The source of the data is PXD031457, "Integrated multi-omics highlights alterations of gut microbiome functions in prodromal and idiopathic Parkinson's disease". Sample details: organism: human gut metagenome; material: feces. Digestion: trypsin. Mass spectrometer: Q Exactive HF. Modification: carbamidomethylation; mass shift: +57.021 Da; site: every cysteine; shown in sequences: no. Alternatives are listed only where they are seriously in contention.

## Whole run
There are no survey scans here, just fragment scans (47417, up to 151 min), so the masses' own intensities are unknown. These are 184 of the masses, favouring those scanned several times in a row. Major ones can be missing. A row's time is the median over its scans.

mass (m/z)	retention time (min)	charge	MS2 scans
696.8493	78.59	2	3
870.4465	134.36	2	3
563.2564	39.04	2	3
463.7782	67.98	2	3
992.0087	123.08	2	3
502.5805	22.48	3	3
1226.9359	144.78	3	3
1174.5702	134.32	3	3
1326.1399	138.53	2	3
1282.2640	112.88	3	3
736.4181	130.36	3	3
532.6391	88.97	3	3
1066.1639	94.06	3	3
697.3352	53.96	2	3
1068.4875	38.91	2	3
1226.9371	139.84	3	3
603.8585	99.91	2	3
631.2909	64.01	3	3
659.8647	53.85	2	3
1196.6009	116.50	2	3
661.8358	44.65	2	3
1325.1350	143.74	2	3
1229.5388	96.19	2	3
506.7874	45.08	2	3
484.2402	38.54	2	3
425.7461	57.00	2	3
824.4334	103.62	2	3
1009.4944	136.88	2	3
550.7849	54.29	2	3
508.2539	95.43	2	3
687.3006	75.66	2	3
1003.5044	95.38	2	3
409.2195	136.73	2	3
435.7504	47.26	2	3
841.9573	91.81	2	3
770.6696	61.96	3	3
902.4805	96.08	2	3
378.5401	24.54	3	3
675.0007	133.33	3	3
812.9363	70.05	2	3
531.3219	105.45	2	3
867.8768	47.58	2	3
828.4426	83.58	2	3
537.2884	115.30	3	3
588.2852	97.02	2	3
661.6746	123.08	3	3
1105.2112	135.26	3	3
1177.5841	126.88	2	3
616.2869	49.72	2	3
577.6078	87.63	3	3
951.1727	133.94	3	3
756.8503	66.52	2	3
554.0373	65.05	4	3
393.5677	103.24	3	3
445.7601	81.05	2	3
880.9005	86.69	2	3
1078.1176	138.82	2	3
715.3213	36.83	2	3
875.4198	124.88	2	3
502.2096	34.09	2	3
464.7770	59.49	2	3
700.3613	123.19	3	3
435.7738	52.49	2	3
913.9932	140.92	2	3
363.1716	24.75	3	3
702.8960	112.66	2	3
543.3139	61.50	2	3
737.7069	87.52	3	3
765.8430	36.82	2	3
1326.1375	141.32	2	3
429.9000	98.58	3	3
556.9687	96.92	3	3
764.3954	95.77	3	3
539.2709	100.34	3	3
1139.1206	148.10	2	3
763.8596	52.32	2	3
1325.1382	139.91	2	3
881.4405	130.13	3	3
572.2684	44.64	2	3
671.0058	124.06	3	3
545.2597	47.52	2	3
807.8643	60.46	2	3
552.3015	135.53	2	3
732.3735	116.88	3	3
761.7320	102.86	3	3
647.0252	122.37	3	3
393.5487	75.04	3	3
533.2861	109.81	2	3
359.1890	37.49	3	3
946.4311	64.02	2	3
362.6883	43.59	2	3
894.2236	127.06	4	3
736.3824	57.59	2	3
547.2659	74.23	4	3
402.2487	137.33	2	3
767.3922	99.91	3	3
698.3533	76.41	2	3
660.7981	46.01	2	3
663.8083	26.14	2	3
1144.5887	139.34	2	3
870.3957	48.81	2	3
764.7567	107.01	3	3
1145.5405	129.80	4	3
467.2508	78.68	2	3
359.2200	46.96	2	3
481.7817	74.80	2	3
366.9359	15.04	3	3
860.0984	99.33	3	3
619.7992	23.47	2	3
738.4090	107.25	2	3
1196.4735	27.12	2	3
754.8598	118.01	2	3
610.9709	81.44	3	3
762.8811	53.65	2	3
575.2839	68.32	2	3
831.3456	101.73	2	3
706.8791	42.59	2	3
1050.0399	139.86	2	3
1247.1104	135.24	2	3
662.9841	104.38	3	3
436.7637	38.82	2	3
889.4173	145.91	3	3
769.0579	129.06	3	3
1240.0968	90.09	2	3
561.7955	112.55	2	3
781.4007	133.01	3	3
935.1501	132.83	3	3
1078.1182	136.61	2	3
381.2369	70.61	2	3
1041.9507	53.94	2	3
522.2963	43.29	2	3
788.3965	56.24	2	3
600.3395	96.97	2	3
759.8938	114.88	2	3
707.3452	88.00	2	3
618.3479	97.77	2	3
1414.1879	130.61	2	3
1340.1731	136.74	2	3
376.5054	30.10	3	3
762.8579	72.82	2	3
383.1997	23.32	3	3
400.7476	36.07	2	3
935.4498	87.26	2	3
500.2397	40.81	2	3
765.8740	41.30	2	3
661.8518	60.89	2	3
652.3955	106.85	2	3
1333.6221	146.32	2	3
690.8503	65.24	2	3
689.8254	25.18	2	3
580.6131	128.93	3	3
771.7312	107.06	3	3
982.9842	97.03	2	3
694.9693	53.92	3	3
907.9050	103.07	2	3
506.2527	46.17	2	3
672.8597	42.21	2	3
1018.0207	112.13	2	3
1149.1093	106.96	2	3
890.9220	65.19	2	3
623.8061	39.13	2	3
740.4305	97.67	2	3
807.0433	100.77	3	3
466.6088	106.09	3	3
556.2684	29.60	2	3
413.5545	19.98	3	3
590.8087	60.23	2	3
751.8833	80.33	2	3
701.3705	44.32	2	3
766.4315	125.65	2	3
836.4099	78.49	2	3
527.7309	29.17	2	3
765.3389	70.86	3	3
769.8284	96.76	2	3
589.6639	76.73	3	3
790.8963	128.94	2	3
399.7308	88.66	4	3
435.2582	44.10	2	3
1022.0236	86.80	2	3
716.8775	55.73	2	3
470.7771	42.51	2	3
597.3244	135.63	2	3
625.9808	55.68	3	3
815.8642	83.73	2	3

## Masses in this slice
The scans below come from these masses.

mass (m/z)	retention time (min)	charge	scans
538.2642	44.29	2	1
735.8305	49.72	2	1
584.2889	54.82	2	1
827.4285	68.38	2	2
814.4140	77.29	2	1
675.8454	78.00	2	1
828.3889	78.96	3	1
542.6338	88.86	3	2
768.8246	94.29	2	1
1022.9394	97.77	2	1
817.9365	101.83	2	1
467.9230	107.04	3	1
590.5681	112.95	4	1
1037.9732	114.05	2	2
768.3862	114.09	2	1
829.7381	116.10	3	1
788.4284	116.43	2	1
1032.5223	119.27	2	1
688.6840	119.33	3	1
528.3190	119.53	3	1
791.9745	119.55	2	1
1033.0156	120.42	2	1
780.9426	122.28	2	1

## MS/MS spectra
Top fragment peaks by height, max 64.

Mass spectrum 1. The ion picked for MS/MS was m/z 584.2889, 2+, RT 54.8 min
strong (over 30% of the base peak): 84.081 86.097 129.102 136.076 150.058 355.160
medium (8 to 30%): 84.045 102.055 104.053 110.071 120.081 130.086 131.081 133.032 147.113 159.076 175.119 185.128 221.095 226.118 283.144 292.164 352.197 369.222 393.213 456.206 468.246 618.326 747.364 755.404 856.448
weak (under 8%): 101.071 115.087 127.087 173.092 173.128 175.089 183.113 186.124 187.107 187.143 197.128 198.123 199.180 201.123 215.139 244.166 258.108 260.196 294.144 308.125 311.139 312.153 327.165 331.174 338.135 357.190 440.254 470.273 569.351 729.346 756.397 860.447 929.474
Peaks accounted for:
150.058  y1
86.097  immonium L/I
136.076  immonium Y
355.160  int PQE
84.081  immonium K-NH3
221.095  y2
104.053  immonium M
159.076  int SA
226.118  int PQ
131.081  int SA-CO
393.213  b3
747.364  b6
102.055  immonium E
468.246  int PQEI
84.045  immonium E-H2O
292.164  b2
618.326  b5
456.206  int TPQE
201.123  int IS
183.113  int IS-H2O
101.071  immonium Q
929.474  b8-H2O
173.128  int IS-CO
860.447  b7
258.108  int QE
308.125  y3
327.165  int TPQ
198.123  int PQ-CO
729.346  b6-H2O
Rank 1: KYTPQEISAM
How sure: 99%

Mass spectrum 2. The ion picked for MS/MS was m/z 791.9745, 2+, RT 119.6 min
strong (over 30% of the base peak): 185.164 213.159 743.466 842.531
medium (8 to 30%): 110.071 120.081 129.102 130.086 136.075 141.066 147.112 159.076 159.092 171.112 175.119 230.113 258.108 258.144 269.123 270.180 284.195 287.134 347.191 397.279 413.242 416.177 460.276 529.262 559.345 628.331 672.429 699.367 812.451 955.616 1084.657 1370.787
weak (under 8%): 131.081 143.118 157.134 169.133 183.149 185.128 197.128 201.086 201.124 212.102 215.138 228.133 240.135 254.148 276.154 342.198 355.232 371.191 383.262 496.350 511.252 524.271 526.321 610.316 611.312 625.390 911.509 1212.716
Peaks accounted for:
185.164  a2
213.159  b2
743.466  y7
842.531  y8
460.276  y4
559.345  y5
347.191  y3
284.195  int LVA
1084.657  y10
147.112  y1
955.616  y9
129.102  y1-H2O
1370.787  y13
672.429  y6
258.108  int QE
270.180  b3
159.076  int GT
230.113  int TQ
258.144  y2-H2O
397.279  int LVAI
130.086  y1-NH3
269.123  int GTQ-H2O
628.331  b6
287.134  int GTQ
416.177  int GTQE
141.066  int GT-H2O
171.112  int IG
185.128  int AI
911.509  b9
610.316  b6-H2O
371.191  int QEL
383.262  int VAIV
1212.716  y11
212.102  int TQ-H2O
276.154  y2
157.134  int AI-CO
143.118  int IG-CO
131.081  int GT-CO
201.086  int AE
Rank 1: VIGTQELVAIVLAEK
How sure: 99%

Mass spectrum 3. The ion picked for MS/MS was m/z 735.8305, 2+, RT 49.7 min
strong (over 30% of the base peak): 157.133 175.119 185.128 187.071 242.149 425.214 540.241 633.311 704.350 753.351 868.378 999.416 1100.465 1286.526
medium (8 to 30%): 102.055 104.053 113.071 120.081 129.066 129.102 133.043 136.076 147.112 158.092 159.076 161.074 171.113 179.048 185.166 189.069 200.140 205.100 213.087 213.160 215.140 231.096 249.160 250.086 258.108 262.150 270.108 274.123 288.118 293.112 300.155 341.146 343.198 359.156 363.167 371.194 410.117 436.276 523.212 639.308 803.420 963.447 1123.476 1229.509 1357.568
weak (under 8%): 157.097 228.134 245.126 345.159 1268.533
Peaks accounted for:
157.133  a2
425.214  y3
868.378  y7
1100.465  y9
185.128  b2
753.351  y6
999.416  y8
1286.526  y11
175.119  y1
540.241  y4
242.149  b3
187.071  int GE
639.308  y5
288.118  int GET
136.076  immonium Y
262.150  y2
258.108  int AGE
1357.568  y12
159.076  int GE-CO
270.108  int GET-H2O
343.198  a4
129.066  int AG
102.055  immonium E
213.087  int ET-H2O
158.092  y1-NH3
104.053  immonium M
231.096  int ET
523.212  y4-NH3
371.194  b4
1229.509  y10
359.156  int AGET
245.126  y2-NH3
Rank 1: LAGETMDNVDYSR
How sure: 99%

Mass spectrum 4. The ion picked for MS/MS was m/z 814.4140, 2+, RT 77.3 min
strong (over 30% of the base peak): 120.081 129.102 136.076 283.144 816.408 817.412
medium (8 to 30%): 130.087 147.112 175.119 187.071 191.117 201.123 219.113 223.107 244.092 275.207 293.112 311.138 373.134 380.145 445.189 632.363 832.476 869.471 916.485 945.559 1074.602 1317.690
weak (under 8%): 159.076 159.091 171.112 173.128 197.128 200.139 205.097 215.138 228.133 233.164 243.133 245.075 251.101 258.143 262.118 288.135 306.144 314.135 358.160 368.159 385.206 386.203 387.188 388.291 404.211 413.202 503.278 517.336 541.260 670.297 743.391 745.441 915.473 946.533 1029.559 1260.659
Peaks accounted for:
136.076  immonium Y
120.081  immonium F
817.412  y7 iso1
129.102  y1-H2O
816.408  y7
147.112  y1
219.113  b2
191.117  a2
380.145  int SYE
916.485  y8 iso1
130.087  y1-NH3
314.135  int PTD
288.135  b3-H2O
541.260  int PTDVQ
503.278  y4
306.144  b3
258.143  y2-H2O
413.202  int VPTD
404.211  y3
915.473  y8
387.188  y3-NH3
386.203  y3-H2O
Rank 1: FASYELVPTDVQEK at M+2
How sure: 99%

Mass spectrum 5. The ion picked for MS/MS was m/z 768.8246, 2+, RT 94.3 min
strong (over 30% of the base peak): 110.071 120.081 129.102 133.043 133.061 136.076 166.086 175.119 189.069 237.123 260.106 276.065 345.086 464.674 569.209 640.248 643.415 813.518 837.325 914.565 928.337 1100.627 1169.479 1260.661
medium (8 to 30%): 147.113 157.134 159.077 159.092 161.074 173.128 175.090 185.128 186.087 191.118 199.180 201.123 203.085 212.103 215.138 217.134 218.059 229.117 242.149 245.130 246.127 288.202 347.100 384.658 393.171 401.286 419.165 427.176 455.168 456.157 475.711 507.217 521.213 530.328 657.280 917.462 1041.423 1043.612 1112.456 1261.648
Peaks accounted for:
166.086  y1
120.081  immonium F
133.043  immonium C(cam)
1169.479  b11
237.123  y2
928.337  b8
464.674  b8++
110.071  immonium H
640.248  b6
260.106  int AGM
569.209  b5
1041.423  b9
455.168  b4
521.213  b9++
159.077  a2
1112.456  b10
456.157  b8-NH3++
384.658  b7++
242.149  int LAG
427.176  a4
Rank 1: DAMHNAQCLAGMAF
How sure: 99%

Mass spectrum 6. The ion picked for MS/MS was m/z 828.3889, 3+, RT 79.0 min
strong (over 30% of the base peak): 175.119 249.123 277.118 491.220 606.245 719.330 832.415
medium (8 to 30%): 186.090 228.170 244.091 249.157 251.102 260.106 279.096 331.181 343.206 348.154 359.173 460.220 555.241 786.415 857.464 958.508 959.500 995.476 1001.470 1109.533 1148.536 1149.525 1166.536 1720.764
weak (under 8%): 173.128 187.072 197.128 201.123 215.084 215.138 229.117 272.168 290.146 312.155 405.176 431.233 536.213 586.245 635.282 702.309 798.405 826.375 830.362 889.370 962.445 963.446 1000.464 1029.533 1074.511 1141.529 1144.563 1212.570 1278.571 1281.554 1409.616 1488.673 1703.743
Peaks accounted for:
719.330  y6
491.220  y4
249.123  a2
832.415  y7
277.118  b2
606.245  y5
175.119  y1
995.476  y8
260.106  int AGM
1720.764  y15
1166.536  y10
1148.536  y10-H2O
359.173  int AGMV
348.154  b3
959.500  b9
555.241  int PVDQD
228.170  int VK
244.091  int DQ
201.123  int ID-CO
290.146  y2
1703.743  y15-NH3
312.155  int PVD
635.282  b6
1488.673  b14
826.375  b15++
197.128  int PV
702.309  y6-NH3
1409.616  y12
536.213  b5
229.117  int ID
405.176  b4
Rank 1: FEAGMVKPVDQDGNYIIDSNDR
How sure: 99%

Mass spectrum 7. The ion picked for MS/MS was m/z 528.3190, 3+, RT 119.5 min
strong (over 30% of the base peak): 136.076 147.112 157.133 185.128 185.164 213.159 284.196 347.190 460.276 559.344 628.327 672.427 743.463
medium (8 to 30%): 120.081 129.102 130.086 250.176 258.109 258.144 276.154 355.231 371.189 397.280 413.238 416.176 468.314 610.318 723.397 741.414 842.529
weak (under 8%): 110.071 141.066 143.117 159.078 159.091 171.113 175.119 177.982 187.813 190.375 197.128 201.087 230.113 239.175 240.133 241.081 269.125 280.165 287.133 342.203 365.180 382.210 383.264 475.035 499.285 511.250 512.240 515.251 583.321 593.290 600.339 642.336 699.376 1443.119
The same neutral mass as scan 2, at another charge and at about the same time. The peaks in common include scan 2's y1, y2, y3, y4, y5, y6, y7 and y8.
Peaks accounted for:
185.164  a2
743.463  y7
460.276  y4
559.344  y5
347.190  y3
284.196  int LVA
213.159  b2
628.327  b6
157.133  int AI-CO
672.427  y6
185.128  int AI
147.112  y1
610.318  b6-H2O
842.529  y8
129.102  y1-H2O
258.144  y2-H2O
276.154  y2
416.176  int GTQE
741.414  b7
130.086  y1-NH3
371.189  int QEL
413.238  int ELVA
397.280  int LVAI
258.109  int QE
723.397  b7-H2O
230.113  int TQ
287.133  int GTQ
499.285  b5
141.066  int GT-H2O
383.264  int VAIV
342.203  int ELV
201.087  int AE
143.117  int IG-CO
269.125  int GTQ-H2O
171.113  int IG
159.078  int GT
Rank 1: VIGTQELVAIVLAEK
How sure: 99%

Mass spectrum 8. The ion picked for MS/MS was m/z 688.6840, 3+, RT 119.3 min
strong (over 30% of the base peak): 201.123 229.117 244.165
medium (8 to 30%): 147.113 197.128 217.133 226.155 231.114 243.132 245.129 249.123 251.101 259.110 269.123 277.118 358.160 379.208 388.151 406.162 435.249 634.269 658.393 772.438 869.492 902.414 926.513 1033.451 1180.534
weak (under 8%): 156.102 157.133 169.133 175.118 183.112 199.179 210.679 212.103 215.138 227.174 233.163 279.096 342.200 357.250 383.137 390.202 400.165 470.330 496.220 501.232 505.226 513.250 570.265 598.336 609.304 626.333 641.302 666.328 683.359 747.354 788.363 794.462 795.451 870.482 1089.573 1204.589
Peaks accounted for:
201.123  a2
244.165  y2
229.117  b2
277.118  int EF
358.160  b3
249.123  int EF-CO
147.113  y1
926.513  y9
869.492  y8
406.162  int EFE
435.249  y8++
251.101  int DY-CO
388.151  int EFE-H2O
772.438  y7
243.132  int IE
245.129  int ML
658.393  y6
269.123  int GPN
634.269  b5
226.155  y2-H2O
513.250  int PNGML
390.202  int IEF
215.138  int IE-CO
357.250  y3
342.200  int LLD
505.226  b4
747.354  b6
212.103  int PN
199.179  int LL-CO
626.333  int PNGMLL
1089.573  y10
400.165  int PNGM
279.096  int DY
470.330  y4
1204.589  y11
227.174  int LL
Rank 1: DIEFELLDYGPNGMLLPK
How sure: 99%

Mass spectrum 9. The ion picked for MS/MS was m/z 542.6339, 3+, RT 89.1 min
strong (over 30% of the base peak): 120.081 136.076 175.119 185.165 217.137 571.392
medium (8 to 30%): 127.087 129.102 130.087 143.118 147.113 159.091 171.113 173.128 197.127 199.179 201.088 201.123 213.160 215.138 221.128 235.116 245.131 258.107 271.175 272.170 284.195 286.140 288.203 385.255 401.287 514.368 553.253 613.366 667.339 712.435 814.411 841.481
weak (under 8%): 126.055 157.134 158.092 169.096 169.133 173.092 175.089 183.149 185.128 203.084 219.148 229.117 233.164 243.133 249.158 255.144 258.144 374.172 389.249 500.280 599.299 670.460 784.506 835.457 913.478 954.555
Peaks accounted for:
571.392  y5
175.119  y1
185.165  a2
401.287  y3
213.160  b2
284.195  b3
514.368  y4
288.203  y2
271.175  y2-NH3
258.107  int AEG
670.460  y6
158.092  y1-NH3
784.506  y7
599.299  b6
Rank 1: VLAEGEAGDNVGLLLR
How sure: 99%

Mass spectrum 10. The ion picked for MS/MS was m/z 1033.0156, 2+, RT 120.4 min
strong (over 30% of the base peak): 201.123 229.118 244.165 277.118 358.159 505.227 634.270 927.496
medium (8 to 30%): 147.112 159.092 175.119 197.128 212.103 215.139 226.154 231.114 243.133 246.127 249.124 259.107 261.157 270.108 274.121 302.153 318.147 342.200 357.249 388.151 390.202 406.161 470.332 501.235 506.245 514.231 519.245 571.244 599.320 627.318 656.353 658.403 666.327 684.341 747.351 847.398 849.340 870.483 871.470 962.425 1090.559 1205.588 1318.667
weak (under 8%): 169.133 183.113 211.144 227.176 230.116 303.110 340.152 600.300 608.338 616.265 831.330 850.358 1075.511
Against scan 8, the neutral mass is about 0.99 Da heavier. Shared peaks include scan 8's b3, b4, b5, b6, y1, y2, y3 and y4. Moved by the same mass: that scan's y8 to 870.483, y9 to 927.496, y10 to 1090.559, y11 to 1205.588.
Peaks accounted for:
244.165  y2
201.123  a2
358.159  b3
229.118  b2
277.118  int EF
927.496  y9
634.270  b5
505.227  b4
147.112  y1
390.202  int IEF
357.249  y3
243.133  int IE
1205.588  y11
406.161  int EFE
249.124  int EF-CO
388.151  int EFE-H2O
747.351  b6
870.483  y8
226.154  y2-H2O
1090.559  y10
627.318  int PN(deam)GMLL
1318.667  y12
318.147  int YGP
302.153  int GML
259.107  int EF-H2O
215.139  int IE-CO
514.231  int PN(deam)GML
470.332  y4
270.108  int GPN(deam)
519.245  int IEFE
342.200  int LLD
211.144  int LP
616.265  b5-H2O
227.176  int LL
340.152  b3-H2O
Rank 1: DIEFELLDYGPN(deam)GMLLPK
How sure: 98%

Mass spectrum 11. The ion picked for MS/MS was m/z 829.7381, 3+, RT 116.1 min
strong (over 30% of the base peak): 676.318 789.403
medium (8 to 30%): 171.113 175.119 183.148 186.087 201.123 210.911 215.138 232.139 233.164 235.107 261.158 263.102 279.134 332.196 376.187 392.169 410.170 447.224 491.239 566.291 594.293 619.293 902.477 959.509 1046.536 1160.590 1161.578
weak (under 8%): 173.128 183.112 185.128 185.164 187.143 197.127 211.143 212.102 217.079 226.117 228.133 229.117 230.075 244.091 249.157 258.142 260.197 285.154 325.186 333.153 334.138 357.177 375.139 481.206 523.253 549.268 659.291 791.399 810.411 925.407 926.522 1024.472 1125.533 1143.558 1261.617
Peaks accounted for:
676.318  y6
789.403  y7
263.102  b2
959.509  y9
447.224  int DFLA
392.169  y3
594.293  b5
1046.536  y10
410.170  b3
376.187  int DFL
491.239  y4
619.293  y5
332.196  int FLA
175.119  y1
233.164  int FL-CO
1160.590  y11
171.113  int GL
235.107  a2
902.477  y8
261.158  int FL
232.139  y2
1161.578  y22-H2O++
186.087  int GQ
185.128  int LA
659.291  y6-NH3
228.133  int QV
1261.617  y12
375.139  y3-NH3
1143.558  y11-NH3
258.142  int SGL
285.154  int GQV
523.253  b4
1024.472  b9-H2O
Rank 1: FDFLAIYDGPSTNSGLIGQVCGR
How sure: 99%

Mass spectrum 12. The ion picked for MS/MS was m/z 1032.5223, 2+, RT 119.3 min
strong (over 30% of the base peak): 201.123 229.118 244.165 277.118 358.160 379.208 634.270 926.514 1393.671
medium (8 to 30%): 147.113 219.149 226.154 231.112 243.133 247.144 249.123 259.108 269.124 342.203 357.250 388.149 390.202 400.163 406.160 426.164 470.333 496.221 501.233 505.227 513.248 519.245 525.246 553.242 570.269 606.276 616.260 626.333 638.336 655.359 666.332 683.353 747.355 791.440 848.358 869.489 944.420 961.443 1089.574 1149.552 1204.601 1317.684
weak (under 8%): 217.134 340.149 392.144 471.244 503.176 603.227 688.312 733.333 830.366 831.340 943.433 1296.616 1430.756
The same neutral mass as scan 8, at another charge and at about the same time. Recurring here: that scan's y1, y2, y3, y4, y8, y9, y10 and y11.
Peaks accounted for:
244.165  y2
201.123  a2
358.160  b3
229.118  b2
277.118  int EF
926.514  y9
634.270  b5
505.227  b4
1204.601  y11
406.160  int EFE
390.202  int IEF
1089.574  y10
357.250  y3
388.149  int EFE-H2O
259.108  int EF-H2O
249.123  int EF-CO
243.133  int IE
747.355  b6
147.113  y1
226.154  y2-H2O
869.489  y8
1317.684  y12
269.124  int GPN
342.203  int LLD
513.248  int PNGML
400.163  int PNGM
626.333  int PNGMLL
470.333  y4
616.260  b5-H2O
519.245  int IEFE
606.276  a5
1430.756  y13
471.244  int ELLD
340.149  b3-H2O
Rank 1: DIEFELLDYGPNGMLLPK
How sure: 99%

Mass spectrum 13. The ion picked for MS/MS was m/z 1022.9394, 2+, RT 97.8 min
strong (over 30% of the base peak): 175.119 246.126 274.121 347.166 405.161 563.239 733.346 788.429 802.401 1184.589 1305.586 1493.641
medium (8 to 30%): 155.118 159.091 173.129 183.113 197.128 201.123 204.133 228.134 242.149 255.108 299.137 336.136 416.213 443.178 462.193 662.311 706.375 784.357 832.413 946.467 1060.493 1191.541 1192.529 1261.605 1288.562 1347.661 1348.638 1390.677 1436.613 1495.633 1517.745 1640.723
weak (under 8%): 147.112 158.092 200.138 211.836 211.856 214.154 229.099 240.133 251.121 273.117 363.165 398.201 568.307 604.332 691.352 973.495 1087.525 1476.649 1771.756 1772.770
Peaks accounted for:
246.126  a2
347.166  y3
274.121  b2
405.161  b3
175.119  y1
733.346  y7
563.239  y5
1493.641  y14
1305.586  y12
1060.493  y10
662.311  y6
1191.541  y11
1640.723  y15
201.123  int VT
832.413  y8
462.193  y4
1436.613  y13
183.113  int VT-H2O
173.129  int VT-CO
1288.562  y12-NH3
336.136  int MFG
273.117  y2-NH3
1772.770  y16 iso1
1771.756  y16
158.092  y1-NH3
Rank 1: CLMFGMNMNNVAVTDGDR
How sure: 99%

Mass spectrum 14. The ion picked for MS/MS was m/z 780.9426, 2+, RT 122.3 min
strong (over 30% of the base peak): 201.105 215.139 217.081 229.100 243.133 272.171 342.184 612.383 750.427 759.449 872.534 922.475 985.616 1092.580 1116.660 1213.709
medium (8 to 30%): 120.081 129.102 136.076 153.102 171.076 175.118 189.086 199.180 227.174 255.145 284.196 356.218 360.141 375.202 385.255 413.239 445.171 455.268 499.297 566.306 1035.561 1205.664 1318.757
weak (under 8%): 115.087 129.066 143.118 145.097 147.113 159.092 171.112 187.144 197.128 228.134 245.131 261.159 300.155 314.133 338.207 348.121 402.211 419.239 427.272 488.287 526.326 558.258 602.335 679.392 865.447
Peaks accounted for:
243.133  b2
1092.580  y10
272.171  y2
922.475  y8
215.139  a2
750.427  y6
255.145  y2-NH3
1205.664  y11
175.118  y1
356.218  b3
120.081  immonium F
284.196  int ILG
413.239  int EILG
1035.561  y9
1318.757  y12
566.306  y4
419.239  y3
228.134  int GIG
300.155  int DAL
865.447  y7
679.392  y5
526.326  b5
402.211  y3-NH3
338.207  b3-H2O
Rank 1: IEILGIGDALFFPR
How sure: 99%

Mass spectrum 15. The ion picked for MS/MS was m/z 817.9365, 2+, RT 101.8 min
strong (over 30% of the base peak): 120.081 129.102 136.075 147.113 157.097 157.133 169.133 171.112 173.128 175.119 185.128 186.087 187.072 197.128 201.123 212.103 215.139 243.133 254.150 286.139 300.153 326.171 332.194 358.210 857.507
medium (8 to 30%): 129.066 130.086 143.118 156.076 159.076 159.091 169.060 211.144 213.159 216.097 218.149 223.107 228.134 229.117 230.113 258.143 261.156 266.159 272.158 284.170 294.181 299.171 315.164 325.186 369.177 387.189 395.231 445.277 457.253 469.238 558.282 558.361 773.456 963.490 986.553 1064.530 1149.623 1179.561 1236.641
Peaks accounted for:
136.075  immonium Y
286.139  b3
129.102  a2
147.113  y1
157.097  b2
857.507  y8
201.123  y2-NH3
300.153  int GEL
332.194  y3
299.171  int INA
130.086  y1-NH3
1236.641  y11
986.553  y9
445.277  y4
1149.623  y10
558.361  y5
387.189  int GELS
315.164  y3-NH3
258.143  a3
218.149  y2
Rank 1: VGELSYEGLELINAK
How sure: 99%
Another precursor seems to contribute: LASALDYETLYTFK (2+), giving b2 185.128, b3 272.158, y2 294.181, y3 395.231, y8 1064.530, y9 1179.561

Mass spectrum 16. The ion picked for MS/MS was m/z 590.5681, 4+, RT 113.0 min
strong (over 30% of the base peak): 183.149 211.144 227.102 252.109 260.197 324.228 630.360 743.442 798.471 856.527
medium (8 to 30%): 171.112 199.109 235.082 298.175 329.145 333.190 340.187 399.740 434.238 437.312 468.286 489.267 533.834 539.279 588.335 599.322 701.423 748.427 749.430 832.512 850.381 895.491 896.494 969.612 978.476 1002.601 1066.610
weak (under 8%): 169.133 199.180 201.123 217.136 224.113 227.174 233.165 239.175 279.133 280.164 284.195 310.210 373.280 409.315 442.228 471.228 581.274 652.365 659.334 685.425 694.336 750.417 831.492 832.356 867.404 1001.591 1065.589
Peaks accounted for: no assignments
Rank 1: unassigned

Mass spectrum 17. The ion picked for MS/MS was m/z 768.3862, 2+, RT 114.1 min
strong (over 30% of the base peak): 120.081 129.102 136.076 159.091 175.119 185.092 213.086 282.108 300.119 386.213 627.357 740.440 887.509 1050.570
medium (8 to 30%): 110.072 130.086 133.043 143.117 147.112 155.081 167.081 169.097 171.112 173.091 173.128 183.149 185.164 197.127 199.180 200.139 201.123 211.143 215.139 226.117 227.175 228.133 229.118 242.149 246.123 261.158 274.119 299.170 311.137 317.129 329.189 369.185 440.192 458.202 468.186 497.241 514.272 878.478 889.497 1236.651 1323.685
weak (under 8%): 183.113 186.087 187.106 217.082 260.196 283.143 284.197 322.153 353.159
Peaks accounted for:
1050.570  y9
887.509  y8
120.081  immonium F
136.076  immonium Y
159.091  immonium W
300.119  b3
282.108  b3-H2O
386.213  y4
740.440  y7
175.119  y1
185.092  a2
627.357  y6
213.086  b2
514.272  y5
1236.651  y10
1323.685  y11
274.119  int SW
369.185  y4-NH3
199.180  int LL-CO
468.186  b4-H2O
497.241  y5-NH3
227.175  int LL
246.123  int SW-CO
299.170  int LQG
329.189  y3
242.149  int LQ
261.158  int FL
311.137  int YF
155.081  int GP
283.143  int YF-CO
186.087  int QG
Rank 1: DPSWYFLLQGPGR
How sure: 99%

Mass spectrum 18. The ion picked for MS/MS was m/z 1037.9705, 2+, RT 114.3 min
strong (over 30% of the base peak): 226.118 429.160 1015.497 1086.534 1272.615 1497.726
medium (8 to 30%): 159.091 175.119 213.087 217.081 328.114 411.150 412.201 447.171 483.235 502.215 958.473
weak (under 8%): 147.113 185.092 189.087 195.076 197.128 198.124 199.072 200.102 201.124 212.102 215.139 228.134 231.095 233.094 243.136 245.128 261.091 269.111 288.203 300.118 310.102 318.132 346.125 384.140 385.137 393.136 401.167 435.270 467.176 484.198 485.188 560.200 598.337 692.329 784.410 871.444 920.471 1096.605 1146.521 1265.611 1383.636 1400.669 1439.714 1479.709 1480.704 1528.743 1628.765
Peaks accounted for:
1497.726  y12
1086.534  y9
226.118  int PQ
1015.497  y8
1272.615  y10
429.160  b4-H2O
175.119  y1
447.171  b4
217.081  int TD
213.087  b2-H2O
159.091  immonium W
328.114  b3-H2O
483.235  int PQWA
958.473  y7
199.072  int TD-H2O
435.270  y3
1480.704  y12-NH3
871.444  y6
598.337  y4
198.124  int PQ-CO
1400.669  y11
318.132  a3
288.203  y2
231.095  b2
784.410  y5
1628.765  y13
189.087  int TD-CO
1383.636  y11-NH3
560.200  b5-H2O
346.125  b3
692.329  y11-NH3++
1479.709  y12-H2O
233.094  int TM
Rank 1: ETDTMPQWAGSSWYFLR
How sure: 99%

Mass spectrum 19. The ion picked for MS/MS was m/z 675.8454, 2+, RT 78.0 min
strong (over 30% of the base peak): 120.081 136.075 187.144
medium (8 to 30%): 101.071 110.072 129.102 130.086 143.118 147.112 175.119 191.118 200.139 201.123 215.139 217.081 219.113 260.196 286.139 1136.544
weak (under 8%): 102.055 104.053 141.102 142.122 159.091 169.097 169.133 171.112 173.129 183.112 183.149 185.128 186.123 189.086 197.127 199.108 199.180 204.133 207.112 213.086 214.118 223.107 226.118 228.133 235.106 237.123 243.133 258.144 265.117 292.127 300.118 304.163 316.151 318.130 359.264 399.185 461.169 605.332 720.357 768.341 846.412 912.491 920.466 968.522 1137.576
Peaks accounted for:
187.144  a2
129.102  y1-H2O
147.112  y1
215.139  b2
130.086  y1-NH3
1136.544  y10
260.196  y2
720.357  y6
197.127  b2-H2O
104.053  immonium M
102.055  immonium E
605.332  y5
920.466  y8
461.169  int VDMD
318.130  int SET
300.118  int SET-H2O
316.151  int TVD
359.264  y3
Rank 1: TISETVDMDVLK
How sure: 99%

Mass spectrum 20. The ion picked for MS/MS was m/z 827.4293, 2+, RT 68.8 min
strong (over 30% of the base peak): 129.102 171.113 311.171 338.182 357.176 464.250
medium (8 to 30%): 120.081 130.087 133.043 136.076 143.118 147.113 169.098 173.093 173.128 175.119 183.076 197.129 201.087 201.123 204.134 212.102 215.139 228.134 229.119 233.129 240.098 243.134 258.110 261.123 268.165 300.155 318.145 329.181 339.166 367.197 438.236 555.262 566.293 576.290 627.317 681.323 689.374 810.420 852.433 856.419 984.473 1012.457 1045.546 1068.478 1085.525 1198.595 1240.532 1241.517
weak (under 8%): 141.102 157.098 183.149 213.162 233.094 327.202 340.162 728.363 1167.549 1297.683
Peaks accounted for:
464.250  y4
129.102  y1-H2O
357.176  b4
258.110  b3
136.076  immonium Y
339.166  b4-H2O
1085.525  y11
627.317  y5
329.181  a4
204.134  y2
183.076  b2-H2O
984.473  y10
147.113  y1
201.087  b2
173.093  a2
228.134  int AGV
856.419  y8
367.197  y3
240.098  b3-H2O
130.087  y1-NH3
438.236  b5-H2O
318.145  int PYG
728.363  y6
1297.683  y13
327.202  int AGVV
Rank 1: EAGVVLTGAGATYPYGK
How sure: 99%

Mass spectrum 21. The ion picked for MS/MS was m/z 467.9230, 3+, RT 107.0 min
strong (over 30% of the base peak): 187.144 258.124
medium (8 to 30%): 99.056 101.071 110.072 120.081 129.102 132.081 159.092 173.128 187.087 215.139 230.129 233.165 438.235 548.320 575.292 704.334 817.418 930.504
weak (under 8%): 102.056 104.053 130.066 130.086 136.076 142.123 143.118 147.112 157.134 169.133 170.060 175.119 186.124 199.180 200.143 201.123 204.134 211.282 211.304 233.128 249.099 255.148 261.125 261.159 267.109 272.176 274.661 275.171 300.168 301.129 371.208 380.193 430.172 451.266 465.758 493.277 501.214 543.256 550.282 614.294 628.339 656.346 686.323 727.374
Peaks accounted for:
187.144  a2
258.124  int AW
215.139  b2
159.092  immonium W
230.129  int AW-CO
110.072  immonium H
129.102  y1-H2O
438.235  y4
817.418  y7
704.334  y6
930.504  y8
575.292  y5
136.076  immonium Y
204.134  y2
147.112  y1
272.176  int WL-CO
430.172  int EHY
380.193  int IEH
130.086  y1-NH3
301.129  int HY
275.171  y3
267.109  int EH
493.277  int LIEH
543.256  int IEHY
371.208  int LAW
686.323  y6-H2O
102.056  immonium E
249.099  int EH-H2O
186.124  y2-H2O
465.758  y8++
300.168  int WL
550.282  y9-NH3++
Rank 1: TLAWLIEHYAGK
How sure: 99%

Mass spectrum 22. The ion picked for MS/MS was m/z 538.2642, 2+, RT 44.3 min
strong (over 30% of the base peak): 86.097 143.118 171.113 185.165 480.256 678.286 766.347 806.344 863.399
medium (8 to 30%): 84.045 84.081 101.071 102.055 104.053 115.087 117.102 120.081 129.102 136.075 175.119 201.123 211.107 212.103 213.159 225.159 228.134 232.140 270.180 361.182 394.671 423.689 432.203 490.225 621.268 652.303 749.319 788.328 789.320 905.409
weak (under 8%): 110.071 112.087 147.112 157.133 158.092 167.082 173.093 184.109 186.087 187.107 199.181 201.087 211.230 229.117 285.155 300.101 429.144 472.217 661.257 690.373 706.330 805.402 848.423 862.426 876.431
Peaks accounted for:
86.097  immonium L/I
678.286  y6
143.118  a2
185.165  int LV-CO
171.113  b2
806.344  y7
789.320  y7-NH3
232.140  y2
175.119  y1
394.671  y7-H2O++
361.182  y3
228.134  int VQ
101.071  immonium Q
905.409  y8
213.159  int LV
490.225  y4
270.180  b3
621.268  y5
84.045  immonium E-H2O
788.328  y7-H2O
104.053  immonium M
102.055  immonium E
158.092  y1-NH3
186.087  int QG
112.087  immonium R-NH3
661.257  y6-NH3
472.217  y4-H2O
285.155  int VQG
Rank 1: GLVQGMEEGR
How sure: 99%

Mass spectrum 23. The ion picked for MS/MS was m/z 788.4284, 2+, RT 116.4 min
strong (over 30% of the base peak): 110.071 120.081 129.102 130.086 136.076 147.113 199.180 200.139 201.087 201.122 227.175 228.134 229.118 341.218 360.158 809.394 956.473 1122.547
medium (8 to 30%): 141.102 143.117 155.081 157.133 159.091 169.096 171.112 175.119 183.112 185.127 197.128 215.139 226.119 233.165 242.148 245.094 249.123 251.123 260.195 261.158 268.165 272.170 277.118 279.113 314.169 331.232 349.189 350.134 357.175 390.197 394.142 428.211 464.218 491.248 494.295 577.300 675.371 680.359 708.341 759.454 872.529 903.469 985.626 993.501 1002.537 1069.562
Peaks accounted for:
199.180  a2
129.102  y1-H2O
341.218  b3
147.113  y1
227.175  b2
110.071  immonium H
809.394  y7
130.086  y1-NH3
357.175  int INE
314.169  int EAI
428.211  int INEA
Rank 1: LINEAILETTHHGK
How sure: 30%

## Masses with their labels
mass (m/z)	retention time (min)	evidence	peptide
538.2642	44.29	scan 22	GLVQGMEEGR
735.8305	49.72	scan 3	LAGETMDNVDYSR
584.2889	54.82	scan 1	KYTPQEISAM
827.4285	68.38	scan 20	EAGVVLTGAGATYPYGK
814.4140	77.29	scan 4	FASYELVPTDVQEK at M+2
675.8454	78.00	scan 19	TISETVDMDVLK
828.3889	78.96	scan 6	FEAGMVKPVDQDGNYIIDSNDR
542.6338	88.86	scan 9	VLAEGEAGDNVGLLLR
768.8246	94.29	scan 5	DAMHNAQCLAGMAF
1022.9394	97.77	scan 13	CLMFGMNMNNVAVTDGDR
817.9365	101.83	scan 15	VGELSYEGLELINAK
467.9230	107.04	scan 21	TLAWLIEHYAGK
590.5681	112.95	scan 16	unassigned
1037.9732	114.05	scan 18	ETDTMPQWAGSSWYFLR
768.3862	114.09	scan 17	DPSWYFLLQGPGR
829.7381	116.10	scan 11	FDFLAIYDGPSTNSGLIGQVCGR
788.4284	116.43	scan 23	LINEAILETTHHGK (only a guess)
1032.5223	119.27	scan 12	DIEFELLDYGPNGMLLPK
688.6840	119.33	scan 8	DIEFELLDYGPNGMLLPK
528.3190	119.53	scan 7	VIGTQELVAIVLAEK
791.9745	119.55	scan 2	VIGTQELVAIVLAEK
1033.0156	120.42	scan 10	DIEFELLDYGPN(deam)GMLLPK
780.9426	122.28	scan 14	IEILGIGDALFFPR